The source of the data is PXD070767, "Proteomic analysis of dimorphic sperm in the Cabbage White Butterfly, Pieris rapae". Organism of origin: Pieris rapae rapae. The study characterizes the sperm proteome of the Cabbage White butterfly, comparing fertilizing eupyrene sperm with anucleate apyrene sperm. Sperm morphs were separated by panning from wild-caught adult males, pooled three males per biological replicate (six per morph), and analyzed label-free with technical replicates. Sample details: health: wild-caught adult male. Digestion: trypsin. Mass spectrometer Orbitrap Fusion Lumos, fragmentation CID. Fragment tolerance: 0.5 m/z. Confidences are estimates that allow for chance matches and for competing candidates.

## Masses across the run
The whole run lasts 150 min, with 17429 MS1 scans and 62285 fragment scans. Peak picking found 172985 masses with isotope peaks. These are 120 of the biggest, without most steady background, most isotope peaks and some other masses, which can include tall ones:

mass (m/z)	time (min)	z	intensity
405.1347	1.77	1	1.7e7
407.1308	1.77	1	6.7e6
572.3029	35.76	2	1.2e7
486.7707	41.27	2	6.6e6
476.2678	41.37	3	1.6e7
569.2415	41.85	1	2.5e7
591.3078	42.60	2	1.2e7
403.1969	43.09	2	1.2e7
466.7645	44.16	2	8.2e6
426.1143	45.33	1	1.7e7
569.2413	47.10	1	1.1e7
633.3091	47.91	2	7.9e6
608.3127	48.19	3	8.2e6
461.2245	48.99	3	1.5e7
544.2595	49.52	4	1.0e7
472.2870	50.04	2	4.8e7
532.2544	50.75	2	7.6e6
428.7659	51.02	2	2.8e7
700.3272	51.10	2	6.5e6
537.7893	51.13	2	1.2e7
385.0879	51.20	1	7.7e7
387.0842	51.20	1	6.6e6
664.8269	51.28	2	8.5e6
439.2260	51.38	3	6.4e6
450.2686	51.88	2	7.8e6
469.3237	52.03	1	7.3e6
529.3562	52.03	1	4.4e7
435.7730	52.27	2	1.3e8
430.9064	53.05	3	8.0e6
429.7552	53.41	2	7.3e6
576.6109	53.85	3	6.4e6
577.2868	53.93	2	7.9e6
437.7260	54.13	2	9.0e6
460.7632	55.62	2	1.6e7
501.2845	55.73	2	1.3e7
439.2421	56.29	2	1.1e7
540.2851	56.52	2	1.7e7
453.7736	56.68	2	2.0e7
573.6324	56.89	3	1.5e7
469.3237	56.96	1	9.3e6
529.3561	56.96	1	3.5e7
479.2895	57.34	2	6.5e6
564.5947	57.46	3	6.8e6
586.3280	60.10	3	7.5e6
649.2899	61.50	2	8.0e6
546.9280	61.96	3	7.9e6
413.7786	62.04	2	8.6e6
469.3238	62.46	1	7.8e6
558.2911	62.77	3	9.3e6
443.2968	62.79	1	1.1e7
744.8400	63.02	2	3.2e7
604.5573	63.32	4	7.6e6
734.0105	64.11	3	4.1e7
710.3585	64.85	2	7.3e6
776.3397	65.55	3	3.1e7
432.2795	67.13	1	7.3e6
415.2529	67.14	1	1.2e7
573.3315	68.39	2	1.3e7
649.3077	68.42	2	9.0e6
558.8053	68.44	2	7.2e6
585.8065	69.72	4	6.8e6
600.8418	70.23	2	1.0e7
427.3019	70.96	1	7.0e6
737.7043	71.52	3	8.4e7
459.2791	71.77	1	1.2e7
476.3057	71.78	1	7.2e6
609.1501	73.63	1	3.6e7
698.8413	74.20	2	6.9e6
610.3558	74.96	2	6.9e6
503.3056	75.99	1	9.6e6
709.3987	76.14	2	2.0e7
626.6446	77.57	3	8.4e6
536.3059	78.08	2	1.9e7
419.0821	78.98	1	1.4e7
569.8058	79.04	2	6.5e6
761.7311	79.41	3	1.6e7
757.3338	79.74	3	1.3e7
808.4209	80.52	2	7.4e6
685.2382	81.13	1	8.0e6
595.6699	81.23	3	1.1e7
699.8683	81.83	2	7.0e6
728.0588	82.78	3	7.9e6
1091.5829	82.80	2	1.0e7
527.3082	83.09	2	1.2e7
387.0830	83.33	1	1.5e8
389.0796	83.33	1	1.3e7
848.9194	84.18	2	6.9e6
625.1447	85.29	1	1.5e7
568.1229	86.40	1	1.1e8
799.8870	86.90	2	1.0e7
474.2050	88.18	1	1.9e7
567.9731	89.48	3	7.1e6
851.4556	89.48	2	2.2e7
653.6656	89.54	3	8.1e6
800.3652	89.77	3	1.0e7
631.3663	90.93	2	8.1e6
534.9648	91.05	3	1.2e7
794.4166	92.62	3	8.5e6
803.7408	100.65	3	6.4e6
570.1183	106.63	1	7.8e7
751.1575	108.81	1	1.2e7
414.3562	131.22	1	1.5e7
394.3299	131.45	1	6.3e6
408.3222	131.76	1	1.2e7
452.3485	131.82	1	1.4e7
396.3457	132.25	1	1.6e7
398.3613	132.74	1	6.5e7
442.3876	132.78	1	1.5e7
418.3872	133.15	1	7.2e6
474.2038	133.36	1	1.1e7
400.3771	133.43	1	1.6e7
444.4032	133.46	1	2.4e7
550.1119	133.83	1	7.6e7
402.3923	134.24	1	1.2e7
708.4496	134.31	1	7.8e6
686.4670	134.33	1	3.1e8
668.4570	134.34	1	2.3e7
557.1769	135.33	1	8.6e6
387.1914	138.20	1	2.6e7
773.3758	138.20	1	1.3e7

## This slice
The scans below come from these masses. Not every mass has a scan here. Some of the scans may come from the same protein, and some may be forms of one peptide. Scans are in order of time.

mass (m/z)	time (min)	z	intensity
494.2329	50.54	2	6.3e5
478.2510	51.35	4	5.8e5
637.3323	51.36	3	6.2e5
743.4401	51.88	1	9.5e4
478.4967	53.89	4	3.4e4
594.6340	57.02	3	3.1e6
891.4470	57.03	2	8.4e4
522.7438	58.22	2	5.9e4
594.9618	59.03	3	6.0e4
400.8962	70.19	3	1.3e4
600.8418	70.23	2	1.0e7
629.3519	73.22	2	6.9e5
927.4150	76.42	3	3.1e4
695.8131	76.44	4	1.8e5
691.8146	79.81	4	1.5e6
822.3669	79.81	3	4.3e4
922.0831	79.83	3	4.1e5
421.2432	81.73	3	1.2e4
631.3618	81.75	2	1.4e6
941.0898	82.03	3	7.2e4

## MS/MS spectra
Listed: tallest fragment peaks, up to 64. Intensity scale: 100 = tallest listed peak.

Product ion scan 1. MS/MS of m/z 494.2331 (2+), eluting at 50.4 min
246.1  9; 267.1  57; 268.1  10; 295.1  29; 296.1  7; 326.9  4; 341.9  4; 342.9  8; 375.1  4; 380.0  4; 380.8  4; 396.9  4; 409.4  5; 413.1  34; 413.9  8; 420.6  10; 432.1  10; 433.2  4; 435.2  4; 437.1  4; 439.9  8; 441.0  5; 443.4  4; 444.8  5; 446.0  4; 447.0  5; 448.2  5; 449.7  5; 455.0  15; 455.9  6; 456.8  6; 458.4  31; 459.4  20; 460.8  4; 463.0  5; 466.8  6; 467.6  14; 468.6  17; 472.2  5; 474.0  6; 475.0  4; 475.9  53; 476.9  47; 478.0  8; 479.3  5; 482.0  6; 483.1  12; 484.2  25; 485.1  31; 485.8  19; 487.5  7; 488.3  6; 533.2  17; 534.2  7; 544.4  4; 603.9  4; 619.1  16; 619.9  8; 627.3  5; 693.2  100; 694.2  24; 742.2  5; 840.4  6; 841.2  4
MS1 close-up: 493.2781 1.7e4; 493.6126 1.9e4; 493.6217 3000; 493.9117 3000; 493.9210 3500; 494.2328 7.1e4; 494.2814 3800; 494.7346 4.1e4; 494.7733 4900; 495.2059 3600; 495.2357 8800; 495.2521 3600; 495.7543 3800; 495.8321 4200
Potential peptides:
1) FFC(cam)TGEVK, 99%
Source protein: Uncharacterized protein (PMACD_LOCUS520, A0A821LBT9, Pieris macdunnoughi)
Fragment assignments: 693.2 y6 | 267.1 a2 | 485.1 parent-H2O^2 | 295.1 b2 | 694.2 y6 13C | 533.2 y5 | 455.0 b3 | 432.1 y4 | 420.6 y7^2 | 246.1 y2 | 534.2 y5 13C | 455.9 b3 13C | 840.4 y7 | 742.2 b6 | 375.1 y3 | 433.2 y4 13C | 437.1 b3-H2O

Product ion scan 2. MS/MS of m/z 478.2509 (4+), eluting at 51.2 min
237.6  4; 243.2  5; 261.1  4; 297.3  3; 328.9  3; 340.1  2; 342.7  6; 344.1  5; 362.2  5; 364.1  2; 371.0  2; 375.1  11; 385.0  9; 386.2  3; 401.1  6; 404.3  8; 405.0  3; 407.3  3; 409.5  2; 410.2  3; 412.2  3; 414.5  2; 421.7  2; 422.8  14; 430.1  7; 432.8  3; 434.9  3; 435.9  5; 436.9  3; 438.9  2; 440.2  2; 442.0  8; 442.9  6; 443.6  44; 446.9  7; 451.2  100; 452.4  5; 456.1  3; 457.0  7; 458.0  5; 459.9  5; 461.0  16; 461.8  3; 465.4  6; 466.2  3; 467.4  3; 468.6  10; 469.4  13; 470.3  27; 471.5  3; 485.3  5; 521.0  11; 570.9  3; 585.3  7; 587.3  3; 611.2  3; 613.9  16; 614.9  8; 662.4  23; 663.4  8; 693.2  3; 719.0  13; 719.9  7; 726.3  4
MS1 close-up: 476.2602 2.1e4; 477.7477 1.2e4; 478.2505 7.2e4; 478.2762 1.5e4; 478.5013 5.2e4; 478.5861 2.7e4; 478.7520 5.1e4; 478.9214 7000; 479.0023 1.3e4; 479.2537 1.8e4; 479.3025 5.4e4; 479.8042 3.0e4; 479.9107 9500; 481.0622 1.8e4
Potential peptides:
1) KFFC(cam)TGEVKEPIVNNK, 99%
Source protein: Uncharacterized protein (PMACD_LOCUS520, A0A821LBT9, Pieris macdunnoughi)
Fragment assignments: 443.6 y12^3 | 662.4 b11^2 | 613.9 y11^2 or b10^2 | 719.0 b12^2 | 521.0 y9^2 | 375.1 y3 | 442.0 b11^3 | 261.1 y2 | 587.3 y5

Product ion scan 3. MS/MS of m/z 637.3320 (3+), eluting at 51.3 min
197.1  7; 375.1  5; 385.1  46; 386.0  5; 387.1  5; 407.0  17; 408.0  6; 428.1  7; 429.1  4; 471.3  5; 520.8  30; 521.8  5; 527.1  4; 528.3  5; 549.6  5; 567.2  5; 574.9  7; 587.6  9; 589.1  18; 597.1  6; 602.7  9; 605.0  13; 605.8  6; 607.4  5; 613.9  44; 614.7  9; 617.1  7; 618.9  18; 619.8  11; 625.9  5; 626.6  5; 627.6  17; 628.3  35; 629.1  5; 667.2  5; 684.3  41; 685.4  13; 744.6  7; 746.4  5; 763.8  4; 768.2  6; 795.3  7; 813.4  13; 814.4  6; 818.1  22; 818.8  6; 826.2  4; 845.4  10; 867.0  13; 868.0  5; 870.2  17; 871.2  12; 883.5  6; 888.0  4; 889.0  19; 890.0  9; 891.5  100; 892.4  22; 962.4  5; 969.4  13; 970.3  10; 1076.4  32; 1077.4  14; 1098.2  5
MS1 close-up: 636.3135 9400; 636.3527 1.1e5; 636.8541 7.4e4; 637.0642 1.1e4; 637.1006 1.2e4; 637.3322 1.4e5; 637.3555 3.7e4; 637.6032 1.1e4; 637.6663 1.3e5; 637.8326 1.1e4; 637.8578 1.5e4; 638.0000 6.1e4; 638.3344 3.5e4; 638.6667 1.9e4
Potential peptides:
1) KFFC(cam)TGEVKEPIVNNK, 99%
Source protein: Uncharacterized protein (PMACD_LOCUS520, A0A821LBT9, Pieris macdunnoughi)
Fragment assignments: 891.5 y15^2 | 613.9 y11^2 or b10^2 | 684.3 y6 | 520.8 y9^2 | 818.1 y14^2 | 870.2 b7 | 685.4 y6 13C | 969.4 b8 | 813.4 y7 | 605.0 y11-H2O^2 or b10-H2O^2 | 970.3 b8 13C | 795.3 y7-H2O | 814.4 y7 13C | 667.2 b5-NH3 | 471.3 y8^2 | 375.1 y3

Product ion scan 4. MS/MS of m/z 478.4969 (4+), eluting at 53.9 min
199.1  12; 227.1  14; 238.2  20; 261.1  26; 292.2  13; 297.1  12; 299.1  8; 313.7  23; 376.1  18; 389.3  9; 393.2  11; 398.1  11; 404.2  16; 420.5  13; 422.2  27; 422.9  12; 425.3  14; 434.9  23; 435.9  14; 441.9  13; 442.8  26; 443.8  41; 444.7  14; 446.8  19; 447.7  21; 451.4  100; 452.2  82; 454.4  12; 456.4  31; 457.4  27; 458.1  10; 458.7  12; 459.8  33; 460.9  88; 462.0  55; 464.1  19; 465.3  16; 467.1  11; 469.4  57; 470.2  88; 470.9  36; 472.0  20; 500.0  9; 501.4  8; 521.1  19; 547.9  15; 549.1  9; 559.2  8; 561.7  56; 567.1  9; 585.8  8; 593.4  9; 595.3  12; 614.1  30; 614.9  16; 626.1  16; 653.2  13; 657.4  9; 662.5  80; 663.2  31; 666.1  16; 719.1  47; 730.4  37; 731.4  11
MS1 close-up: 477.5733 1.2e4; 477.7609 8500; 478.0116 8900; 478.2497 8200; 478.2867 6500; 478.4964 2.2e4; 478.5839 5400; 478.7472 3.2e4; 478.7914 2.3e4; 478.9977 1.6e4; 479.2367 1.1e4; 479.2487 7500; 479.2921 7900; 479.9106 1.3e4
Relative to scan 2, the neutral mass is about 0.98 Da heavier. Recurring here: scan 2's b11^2, b12^2, y2 and y12^3.
Potential peptides:
1) KFFC(cam)TGEVKEPIVN(deam)NK, 80%
2) KFFC(cam)TGEVKEPIVNN(deam)K, 15%
Source protein: Uncharacterized protein (PMACD_LOCUS520, A0A821LBT9, Pieris macdunnoughi)
Fragment assignments for the first candidate: 662.5 b11^2 | 719.1 b12^2 | 443.8 y12^3 | 614.1 b10^2 or y11^2 | 261.1 y2 | 376.1 y3 | 292.2 b4^2 | 585.8 y10^2

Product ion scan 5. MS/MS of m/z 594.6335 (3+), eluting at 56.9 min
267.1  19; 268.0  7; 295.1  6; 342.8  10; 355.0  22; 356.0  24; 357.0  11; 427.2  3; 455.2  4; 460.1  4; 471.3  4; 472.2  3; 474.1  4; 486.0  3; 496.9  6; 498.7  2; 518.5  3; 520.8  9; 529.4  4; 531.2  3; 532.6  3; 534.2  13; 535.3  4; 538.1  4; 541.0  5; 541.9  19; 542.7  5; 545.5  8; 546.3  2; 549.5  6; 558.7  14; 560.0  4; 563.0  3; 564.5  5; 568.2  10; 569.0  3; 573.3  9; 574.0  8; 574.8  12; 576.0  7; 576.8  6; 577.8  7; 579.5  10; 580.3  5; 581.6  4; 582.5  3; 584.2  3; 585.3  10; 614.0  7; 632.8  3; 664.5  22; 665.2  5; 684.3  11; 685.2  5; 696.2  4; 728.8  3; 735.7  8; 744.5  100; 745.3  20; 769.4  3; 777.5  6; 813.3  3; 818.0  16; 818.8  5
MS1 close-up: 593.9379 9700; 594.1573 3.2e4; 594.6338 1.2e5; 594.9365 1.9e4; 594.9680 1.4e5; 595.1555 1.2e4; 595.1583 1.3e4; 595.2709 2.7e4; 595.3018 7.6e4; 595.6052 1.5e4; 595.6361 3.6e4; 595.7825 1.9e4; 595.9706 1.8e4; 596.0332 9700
Against scan 3, the neutral mass is about 128.10 Da lighter. The peaks in common include that scan's y6, y9^2 and y14^2.
Potential peptides:
1) FFC(cam)TGEVKEPIVNNK, 99%
Source protein: Uncharacterized protein (PMACD_LOCUS520, A0A821LBT9, Pieris macdunnoughi)
Fragment assignments: 744.5 y13^2 | 664.5 y12^2 | 267.1 a2 | 818.0 y14^2 | 684.3 y6 | 585.3 y10^2 or a5 | 342.8 y6^2 | 520.8 y9^2 | 295.1 b2 | 685.2 y6 13C | 455.2 b3 | 427.2 a3

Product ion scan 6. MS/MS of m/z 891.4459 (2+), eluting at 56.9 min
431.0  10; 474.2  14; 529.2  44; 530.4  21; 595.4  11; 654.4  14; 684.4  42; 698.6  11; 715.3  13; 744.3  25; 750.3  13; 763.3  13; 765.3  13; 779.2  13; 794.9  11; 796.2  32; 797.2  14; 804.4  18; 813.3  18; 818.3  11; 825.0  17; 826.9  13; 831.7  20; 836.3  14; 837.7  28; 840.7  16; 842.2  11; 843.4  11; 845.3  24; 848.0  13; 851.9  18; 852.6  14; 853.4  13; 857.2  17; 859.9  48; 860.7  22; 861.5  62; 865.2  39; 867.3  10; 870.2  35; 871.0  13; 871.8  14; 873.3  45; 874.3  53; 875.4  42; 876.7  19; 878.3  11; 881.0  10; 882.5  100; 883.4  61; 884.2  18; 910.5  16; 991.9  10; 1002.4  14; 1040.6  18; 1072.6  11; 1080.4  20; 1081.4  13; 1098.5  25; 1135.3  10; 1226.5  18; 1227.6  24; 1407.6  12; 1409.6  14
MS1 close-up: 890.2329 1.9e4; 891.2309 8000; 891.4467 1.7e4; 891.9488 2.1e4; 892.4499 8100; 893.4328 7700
Potential peptides:
1) FFC(cam)TGEVKEPIVNNK, 99%
Source protein: Uncharacterized protein (PMACD_LOCUS520, A0A821LBT9, Pieris macdunnoughi)
Fragment assignments: 882.5 parent-H2O^2 | 684.4 y6 | 1098.5 b9 | 744.3 y13^2 | 1080.4 b9-H2O | 1226.5 y11 | 813.3 y7 | 1040.6 y9 | 474.2 y4 | 1407.6 b12

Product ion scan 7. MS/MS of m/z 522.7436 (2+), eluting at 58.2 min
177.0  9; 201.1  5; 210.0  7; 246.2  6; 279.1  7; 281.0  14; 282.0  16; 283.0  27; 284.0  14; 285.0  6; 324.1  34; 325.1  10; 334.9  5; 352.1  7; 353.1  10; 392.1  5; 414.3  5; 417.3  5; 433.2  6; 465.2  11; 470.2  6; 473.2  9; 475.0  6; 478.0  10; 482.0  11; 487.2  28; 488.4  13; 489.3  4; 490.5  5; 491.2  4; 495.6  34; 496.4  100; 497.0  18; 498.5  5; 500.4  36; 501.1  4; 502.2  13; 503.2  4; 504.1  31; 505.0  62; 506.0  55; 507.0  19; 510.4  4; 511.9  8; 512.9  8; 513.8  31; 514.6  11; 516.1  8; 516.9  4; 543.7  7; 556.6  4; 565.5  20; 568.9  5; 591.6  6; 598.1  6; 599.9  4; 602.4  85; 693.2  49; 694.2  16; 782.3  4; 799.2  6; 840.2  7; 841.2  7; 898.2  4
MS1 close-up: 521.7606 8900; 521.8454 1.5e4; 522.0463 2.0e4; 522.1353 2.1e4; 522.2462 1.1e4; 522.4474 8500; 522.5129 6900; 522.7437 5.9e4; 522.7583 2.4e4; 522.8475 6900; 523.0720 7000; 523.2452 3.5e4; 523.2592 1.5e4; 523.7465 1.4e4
Potential peptides:
1) (cam)-FFC(cam)TGEVK, 35%
Source protein: Uncharacterized protein (PMACD_LOCUS520, A0A821LBT9, Pieris macdunnoughi), if the peptide is right
Fragment assignments: 693.2 y6 | 324.1 a2 | 513.8 parent-H2O^2 | 694.2 y6 13C | 177.0 a1 | 352.1 b2 | 246.2 y2 | 799.2 b6 | 414.3 y4-H2O

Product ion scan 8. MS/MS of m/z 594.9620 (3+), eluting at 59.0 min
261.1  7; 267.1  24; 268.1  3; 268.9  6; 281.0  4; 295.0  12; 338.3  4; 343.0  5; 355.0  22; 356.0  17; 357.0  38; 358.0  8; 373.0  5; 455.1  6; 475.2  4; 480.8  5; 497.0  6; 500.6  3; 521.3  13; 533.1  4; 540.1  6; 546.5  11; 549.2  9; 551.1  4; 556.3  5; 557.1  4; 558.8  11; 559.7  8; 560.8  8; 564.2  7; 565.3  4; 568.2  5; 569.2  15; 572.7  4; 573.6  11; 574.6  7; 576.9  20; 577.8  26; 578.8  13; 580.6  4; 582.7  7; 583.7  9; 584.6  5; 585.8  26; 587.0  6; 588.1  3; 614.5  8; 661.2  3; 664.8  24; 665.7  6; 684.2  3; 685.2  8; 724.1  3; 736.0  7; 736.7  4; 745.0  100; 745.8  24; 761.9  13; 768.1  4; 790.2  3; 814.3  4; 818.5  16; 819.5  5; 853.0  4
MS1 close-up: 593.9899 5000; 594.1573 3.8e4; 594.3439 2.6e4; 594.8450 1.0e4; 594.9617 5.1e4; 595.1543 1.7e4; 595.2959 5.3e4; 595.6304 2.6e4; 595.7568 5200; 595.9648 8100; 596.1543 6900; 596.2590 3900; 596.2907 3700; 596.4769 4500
Relative to scan 5, this peptide measures about 0.99 Da heavier. Shared peaks include scan 5's b3, y12^2, y13^2 and y14^2.
Potential peptides:
1) FFC(cam)TGEVKEPIVN(deam)NK, 95%
Source protein: Uncharacterized protein (PMACD_LOCUS520, A0A821LBT9, Pieris macdunnoughi)
Fragment assignments: 745.0 y13^2 | 585.8 y10^2 | 664.8 y12^2 | 267.1 a2 | 576.9 y10-H2O^2 | 818.5 y14^2 | 521.3 y9^2 | 761.9 b13^2 | 295.0 b2 or y5^2 | 614.5 y11^2 | 685.2 y6 | 261.1 y2 | 455.1 b3 | 556.3 b4 | 475.2 y4 | 814.3 y7

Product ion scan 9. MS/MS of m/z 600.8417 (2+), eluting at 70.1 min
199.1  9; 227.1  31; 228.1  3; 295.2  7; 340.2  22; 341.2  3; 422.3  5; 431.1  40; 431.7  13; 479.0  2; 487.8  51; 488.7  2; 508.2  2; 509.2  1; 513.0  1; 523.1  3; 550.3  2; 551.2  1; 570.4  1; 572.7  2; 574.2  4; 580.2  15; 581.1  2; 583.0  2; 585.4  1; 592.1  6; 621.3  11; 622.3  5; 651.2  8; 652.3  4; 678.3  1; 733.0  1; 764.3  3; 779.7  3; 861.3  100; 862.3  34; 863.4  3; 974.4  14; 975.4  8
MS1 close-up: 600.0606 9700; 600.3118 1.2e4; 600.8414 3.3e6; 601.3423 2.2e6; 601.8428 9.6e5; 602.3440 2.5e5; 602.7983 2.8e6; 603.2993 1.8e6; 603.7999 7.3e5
Potential peptides:
1) ILLPIAGTSC(cam)R, 99%
Source protein: Uncharacterized protein (PMACD_LOCUS520, A0A821LBT9, Pieris macdunnoughi)
Fragment assignments: 861.3 y8 | 487.8 y9^2 | 431.1 y8^2 | 862.3 y8 13C | 227.1 b2 | 340.2 b3 | 580.2 y5 | 974.4 y9 | 621.3 b6 | 199.1 a2 | 651.2 y6 | 975.4 y9 13C | 622.3 b6 13C | 652.3 y6 13C | 523.1 y4 | 764.3 y7 | 550.3 b5 | 581.1 y5 13C | 678.3 b7

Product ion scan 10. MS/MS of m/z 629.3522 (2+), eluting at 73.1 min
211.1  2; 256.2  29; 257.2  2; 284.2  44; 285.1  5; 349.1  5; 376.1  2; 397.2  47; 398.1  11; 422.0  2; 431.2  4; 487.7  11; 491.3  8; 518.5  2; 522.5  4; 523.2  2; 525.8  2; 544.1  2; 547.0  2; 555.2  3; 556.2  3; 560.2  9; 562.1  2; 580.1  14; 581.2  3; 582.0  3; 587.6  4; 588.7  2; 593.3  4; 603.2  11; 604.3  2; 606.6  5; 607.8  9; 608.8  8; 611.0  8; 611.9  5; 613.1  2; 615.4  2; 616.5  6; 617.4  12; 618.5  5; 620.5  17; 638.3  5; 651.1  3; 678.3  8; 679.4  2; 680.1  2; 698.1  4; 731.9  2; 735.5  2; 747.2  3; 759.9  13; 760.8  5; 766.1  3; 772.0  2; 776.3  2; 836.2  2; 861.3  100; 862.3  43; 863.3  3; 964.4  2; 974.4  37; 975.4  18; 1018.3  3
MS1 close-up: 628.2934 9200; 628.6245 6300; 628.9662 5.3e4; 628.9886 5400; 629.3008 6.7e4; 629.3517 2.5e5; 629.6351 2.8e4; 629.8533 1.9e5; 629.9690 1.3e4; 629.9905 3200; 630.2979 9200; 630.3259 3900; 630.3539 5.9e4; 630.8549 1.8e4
Against scan 9, the neutral mass is about 57.02 Da heavier. The peaks in common include that scan's y4, y5, y6, y8, y8^2, y9 and y9^2. Shifted by that mass: that scan's b2 to 284.2, b3 to 397.2, b6 to 678.3, b7 to 735.5.
Potential peptides:
1) (cam)-ILLPIAGTSC(cam)R, 85%
Source protein: Uncharacterized protein (PMACD_LOCUS520, A0A821LBT9, Pieris macdunnoughi)
Fragment assignments: 861.3 y8 | 397.2 b3 | 284.2 b2 | 862.3 y8 13C | 974.4 y9 | 256.2 a2 | 975.4 y9 13C | 620.5 parent-H2O^2 | 580.1 y5 | 398.1 b3 13C | 487.7 y9^2 | 678.3 b6 | 431.2 y8^2 | 651.1 y6 | 581.2 y5 13C | 747.2 y7-NH3 | 523.2 y4 | 735.5 b7 | 679.4 b6 13C | 422.0 y3

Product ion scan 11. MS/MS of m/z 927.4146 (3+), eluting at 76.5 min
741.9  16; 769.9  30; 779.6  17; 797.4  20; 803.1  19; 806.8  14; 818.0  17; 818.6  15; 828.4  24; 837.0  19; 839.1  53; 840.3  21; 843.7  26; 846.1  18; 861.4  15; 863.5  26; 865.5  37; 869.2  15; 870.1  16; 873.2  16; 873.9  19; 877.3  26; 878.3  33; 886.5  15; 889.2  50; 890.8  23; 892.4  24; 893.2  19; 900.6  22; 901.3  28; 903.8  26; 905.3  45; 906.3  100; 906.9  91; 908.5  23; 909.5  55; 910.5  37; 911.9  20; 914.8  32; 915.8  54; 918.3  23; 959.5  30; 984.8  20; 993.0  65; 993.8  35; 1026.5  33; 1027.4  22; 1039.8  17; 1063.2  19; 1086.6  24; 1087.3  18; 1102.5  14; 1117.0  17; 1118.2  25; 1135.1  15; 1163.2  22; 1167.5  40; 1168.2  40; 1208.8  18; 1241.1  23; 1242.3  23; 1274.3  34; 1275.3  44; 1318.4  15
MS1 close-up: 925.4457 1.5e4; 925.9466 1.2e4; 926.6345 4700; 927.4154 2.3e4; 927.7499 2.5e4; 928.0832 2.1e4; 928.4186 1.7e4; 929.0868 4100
Potential peptides:
1) DAIM(ox)YWHPDLTEEHYC(cam)VGALESK, 90%
Source protein: Uncharacterized protein (PMACD_LOCUS520, A0A821LBT9, Pieris macdunnoughi)
Fragment assignments: 993.0 y17^2 | 889.2 y22^3 | 1167.5 y19^2 | 865.5 y21^3 | 1274.3 b21^2 | 878.3 b14^2 | 1026.5 y9 | 959.5 b15^2 | 863.5 y8 | 1241.1 y20^2 | 1027.4 y9 13C | 818.6 y14^2

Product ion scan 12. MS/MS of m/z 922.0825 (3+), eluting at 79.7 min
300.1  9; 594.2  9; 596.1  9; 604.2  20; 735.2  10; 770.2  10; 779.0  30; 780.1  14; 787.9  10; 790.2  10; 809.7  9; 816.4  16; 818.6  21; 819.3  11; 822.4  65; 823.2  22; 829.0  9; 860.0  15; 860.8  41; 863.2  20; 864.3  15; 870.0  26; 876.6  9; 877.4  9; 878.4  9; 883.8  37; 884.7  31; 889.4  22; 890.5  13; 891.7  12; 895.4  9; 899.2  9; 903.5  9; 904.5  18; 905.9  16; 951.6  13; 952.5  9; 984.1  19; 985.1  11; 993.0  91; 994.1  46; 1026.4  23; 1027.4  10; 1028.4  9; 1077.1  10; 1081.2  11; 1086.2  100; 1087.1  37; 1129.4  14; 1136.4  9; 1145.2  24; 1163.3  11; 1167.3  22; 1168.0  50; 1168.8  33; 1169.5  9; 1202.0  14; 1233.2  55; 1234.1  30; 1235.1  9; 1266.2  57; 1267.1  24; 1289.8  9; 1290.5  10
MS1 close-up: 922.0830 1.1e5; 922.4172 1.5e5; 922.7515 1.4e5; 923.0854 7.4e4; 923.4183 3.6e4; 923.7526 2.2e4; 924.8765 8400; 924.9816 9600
Against scan 11, this peptide measures about 16.00 Da lighter. Shared peaks include that scan's y8, y9, y14^2, y17^2 and y19^2. Shifted by that mass, divided by the ion's charge: that scan's b14^2 to 870.0, b15^2 to 951.6, b21^2 to 1266.2, y20^2 to 1233.2, y22^3 to 883.8.
Potential peptides:
1) DAIMYWHPDLTEEHYC(cam)VGALESK, 99%
Source protein: Uncharacterized protein (PMACD_LOCUS520, A0A821LBT9, Pieris macdunnoughi)
Fragment assignments: 1086.2 y18^2 | 993.0 y17^2 | 822.4 y20^3 | 1266.2 b21^2 | 1233.2 y20^2 | 1168.0 y19^2 | 860.8 b14-H2O^2 | 883.8 y22^3 | 870.0 b14^2 | 1145.2 b19^2 | 1026.4 y9 | 818.6 y14^2 | 863.2 y8 | 604.2 y6 | 1202.0 b20^2 | 1129.4 b9 | 951.6 b15^2 | 1163.3 y10 | 1081.2 b17^2 | 1027.4 y9 13C | 1289.8 y21^2 | 300.1 b3 | 899.2 b7-H2O | 594.2 b5

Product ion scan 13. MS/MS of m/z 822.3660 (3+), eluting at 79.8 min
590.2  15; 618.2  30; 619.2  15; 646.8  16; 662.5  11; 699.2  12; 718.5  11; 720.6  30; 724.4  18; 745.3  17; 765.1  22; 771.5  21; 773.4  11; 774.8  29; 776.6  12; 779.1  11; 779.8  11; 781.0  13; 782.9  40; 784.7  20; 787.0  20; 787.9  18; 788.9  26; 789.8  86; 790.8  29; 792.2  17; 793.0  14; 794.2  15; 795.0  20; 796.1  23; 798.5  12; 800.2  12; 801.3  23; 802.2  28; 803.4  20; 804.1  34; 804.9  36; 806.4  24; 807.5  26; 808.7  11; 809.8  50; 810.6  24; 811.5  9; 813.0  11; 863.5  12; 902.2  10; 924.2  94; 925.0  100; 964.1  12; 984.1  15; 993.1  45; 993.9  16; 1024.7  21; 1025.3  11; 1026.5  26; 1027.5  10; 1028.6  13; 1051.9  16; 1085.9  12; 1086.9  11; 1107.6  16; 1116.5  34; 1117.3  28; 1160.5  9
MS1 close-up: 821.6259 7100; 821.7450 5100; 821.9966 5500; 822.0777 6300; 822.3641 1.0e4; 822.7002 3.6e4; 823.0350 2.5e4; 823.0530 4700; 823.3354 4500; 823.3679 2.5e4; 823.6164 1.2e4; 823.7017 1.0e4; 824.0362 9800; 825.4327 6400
Compared with scan 12, this peptide measures about 299.15 Da lighter. The two peak together, so the shorter may have broken off the longer in the ion source. Shared peaks include that scan's y8, y9, y17^2 and y18^2. Moved by the same mass, divided by the ion's charge: that scan's b14^2 to 720.6 (b11^2 here), b20^2 to 1051.9 (b17^2 here), b21^2 to 1116.5 (b18^2 here).
Potential peptides:
1) MYWHPDLTEEHYC(cam)VGALESK, 90%
Source protein: Uncharacterized protein (PMACD_LOCUS520, A0A821LBT9, Pieris macdunnoughi)
Fragment assignments: 924.2 y16^2 | 993.1 y17^2 | 1116.5 b18^2 | 720.6 b11^2 | 618.2 b4 | 1026.5 y9 | 1051.9 b17^2 | 646.8 y11^2 | 619.2 b4 13C | 863.5 y8 | 1085.9 y18^2 | 1027.5 y9 13C

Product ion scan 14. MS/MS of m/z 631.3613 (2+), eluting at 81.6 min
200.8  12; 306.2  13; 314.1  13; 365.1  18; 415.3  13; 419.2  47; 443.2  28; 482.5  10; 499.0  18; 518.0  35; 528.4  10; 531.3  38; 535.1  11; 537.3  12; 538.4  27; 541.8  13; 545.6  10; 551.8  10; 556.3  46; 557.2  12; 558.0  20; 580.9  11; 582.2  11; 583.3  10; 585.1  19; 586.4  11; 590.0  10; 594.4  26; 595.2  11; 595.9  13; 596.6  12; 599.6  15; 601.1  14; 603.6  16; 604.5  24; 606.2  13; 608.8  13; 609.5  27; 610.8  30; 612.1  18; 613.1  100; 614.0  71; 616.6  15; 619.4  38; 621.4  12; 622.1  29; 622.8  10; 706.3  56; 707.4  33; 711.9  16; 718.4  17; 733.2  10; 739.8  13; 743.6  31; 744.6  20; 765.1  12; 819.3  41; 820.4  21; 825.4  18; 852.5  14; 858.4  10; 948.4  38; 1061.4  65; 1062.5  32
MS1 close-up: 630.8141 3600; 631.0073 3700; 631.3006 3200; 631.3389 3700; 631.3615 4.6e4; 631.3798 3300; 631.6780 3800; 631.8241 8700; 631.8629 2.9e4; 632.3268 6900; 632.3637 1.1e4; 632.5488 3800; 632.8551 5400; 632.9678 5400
Potential peptides:
1) TVLEISTVIMR, 99%
Source protein: Uncharacterized protein (PMACD_LOCUS520, A0A821LBT9, Pieris macdunnoughi)
Fragment assignments: 1061.4 y9 | 706.3 y6 | 419.2 y3 | 556.3 b5 | 819.3 y7 | 619.4 y5 | 948.4 y8 | 531.3 y9^2 | 518.0 y4 | 707.4 y6 13C | 1062.5 y9 13C | 443.2 b4 | 820.4 y7 13C | 825.4 b8-H2O | 306.2 y2 | 314.1 b3 | 415.3 a4 | 557.2 b5 13C | 580.9 y10^2

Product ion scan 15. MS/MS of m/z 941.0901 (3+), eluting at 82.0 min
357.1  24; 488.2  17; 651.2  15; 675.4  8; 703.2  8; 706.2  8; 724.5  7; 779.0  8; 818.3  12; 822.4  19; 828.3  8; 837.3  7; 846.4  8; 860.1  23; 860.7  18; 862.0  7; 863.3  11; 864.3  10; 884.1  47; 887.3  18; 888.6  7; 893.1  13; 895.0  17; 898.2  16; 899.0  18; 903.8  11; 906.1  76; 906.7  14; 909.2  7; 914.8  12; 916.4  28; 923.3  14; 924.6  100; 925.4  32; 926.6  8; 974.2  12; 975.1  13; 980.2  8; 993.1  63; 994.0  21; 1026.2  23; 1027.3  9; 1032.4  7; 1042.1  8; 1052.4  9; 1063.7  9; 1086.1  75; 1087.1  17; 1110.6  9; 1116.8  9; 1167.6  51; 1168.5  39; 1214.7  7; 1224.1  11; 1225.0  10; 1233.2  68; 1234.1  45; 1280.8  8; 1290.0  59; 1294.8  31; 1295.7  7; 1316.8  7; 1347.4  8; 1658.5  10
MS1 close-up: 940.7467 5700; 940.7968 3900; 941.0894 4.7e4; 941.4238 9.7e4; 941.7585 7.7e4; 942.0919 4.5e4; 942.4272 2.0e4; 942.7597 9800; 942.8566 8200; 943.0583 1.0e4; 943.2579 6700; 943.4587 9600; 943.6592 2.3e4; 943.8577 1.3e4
Relative to scan 12, this peptide measures about 57.02 Da heavier. The peaks in common include scan 12's y14^2, y17^2, y18^2, y19^2, y20^2, y20^3, y21^2 and y22^3. Shifted by that mass, divided by the ion's charge: scan 12's b3 to 357.1, b5 to 651.2, b14^2 to 898.2, b15^2 to 980.2, b21^2 to 1294.8.
Potential peptides:
1) (cam)-DAIMYWHPDLTEEHYC(cam)VGALESK, 70%
Source protein: Uncharacterized protein (PMACD_LOCUS520, A0A821LBT9, Pieris macdunnoughi), if the peptide is right
Fragment assignments: 924.6 y16^2 | 1086.1 y18^2 | 1233.2 y20^2 | 993.1 y17^2 | 1290.0 y21^2 | 1167.6 y19^2 | 884.1 y22^3 | 1294.8 b21^2 | 357.1 b3 | 860.1 y21^3 | 822.4 y20^3 | 488.2 b4 | 898.2 b14^2 | 651.2 b5 | 818.3 y14^2 | 974.2 b7 | 863.3 y8 | 1224.1 y20-H2O^2 | 846.4 y8-NH3 | 779.0 y19^3 | 980.2 b15^2 | 703.2 y7 | 1280.8 y21-H2O^2 | 837.3 b6 | 724.5 y18^3

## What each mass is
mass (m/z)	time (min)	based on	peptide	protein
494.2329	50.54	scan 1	FFC(cam)TGEVK	Uncharacterized protein (A0A821LBT9)
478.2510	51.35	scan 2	KFFC(cam)TGEVKEPIVNNK	Uncharacterized protein (A0A821LBT9)
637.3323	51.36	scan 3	KFFC(cam)TGEVKEPIVNNK	Uncharacterized protein (A0A821LBT9)
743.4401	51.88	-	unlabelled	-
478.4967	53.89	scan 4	KFFC(cam)TGEVKEPIVN(deam)NK (site uncertain)	Uncharacterized protein (A0A821LBT9)
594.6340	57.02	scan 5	FFC(cam)TGEVKEPIVNNK	Uncharacterized protein (A0A821LBT9)
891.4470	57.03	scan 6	FFC(cam)TGEVKEPIVNNK	Uncharacterized protein (A0A821LBT9)
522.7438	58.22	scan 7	(cam)-FFC(cam)TGEVK (only a guess)	Uncharacterized protein (A0A821LBT9), if the peptide is right
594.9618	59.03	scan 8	FFC(cam)TGEVKEPIVN(deam)NK	Uncharacterized protein (A0A821LBT9)
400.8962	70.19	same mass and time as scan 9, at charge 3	ILLPIAGTSC(cam)R	Uncharacterized protein (A0A821LBT9)
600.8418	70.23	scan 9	ILLPIAGTSC(cam)R	Uncharacterized protein (A0A821LBT9)
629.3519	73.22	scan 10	(cam)-ILLPIAGTSC(cam)R	Uncharacterized protein (A0A821LBT9)
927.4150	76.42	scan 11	DAIM(ox)YWHPDLTEEHYC(cam)VGALESK	Uncharacterized protein (A0A821LBT9)
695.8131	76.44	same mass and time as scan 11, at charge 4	DAIM(ox)YWHPDLTEEHYC(cam)VGALESK	Uncharacterized protein (A0A821LBT9)
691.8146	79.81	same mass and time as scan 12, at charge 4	DAIMYWHPDLTEEHYC(cam)VGALESK	Uncharacterized protein (A0A821LBT9)
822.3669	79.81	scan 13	MYWHPDLTEEHYC(cam)VGALESK	Uncharacterized protein (A0A821LBT9)
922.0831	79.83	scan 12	DAIMYWHPDLTEEHYC(cam)VGALESK	Uncharacterized protein (A0A821LBT9)
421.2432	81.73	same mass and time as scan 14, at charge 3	TVLEISTVIMR	Uncharacterized protein (A0A821LBT9)
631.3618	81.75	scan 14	TVLEISTVIMR	Uncharacterized protein (A0A821LBT9)
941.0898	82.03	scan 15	(cam)-DAIMYWHPDLTEEHYC(cam)VGALESK (uncertain)	Uncharacterized protein (A0A821LBT9), if the peptide is right

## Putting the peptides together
- Scans 1, 2, 3, 4, 5, 6, 8, 9, 10, 11, 12, 13 and 14: 7 peptides of Uncharacterized protein (PMACD_LOCUS520, A0A821LBT9, Pieris macdunnoughi). These scans cover residues 132-142, 146-161 and 168-201 of its 259 residues. Scans 7 and 15 may belong here too.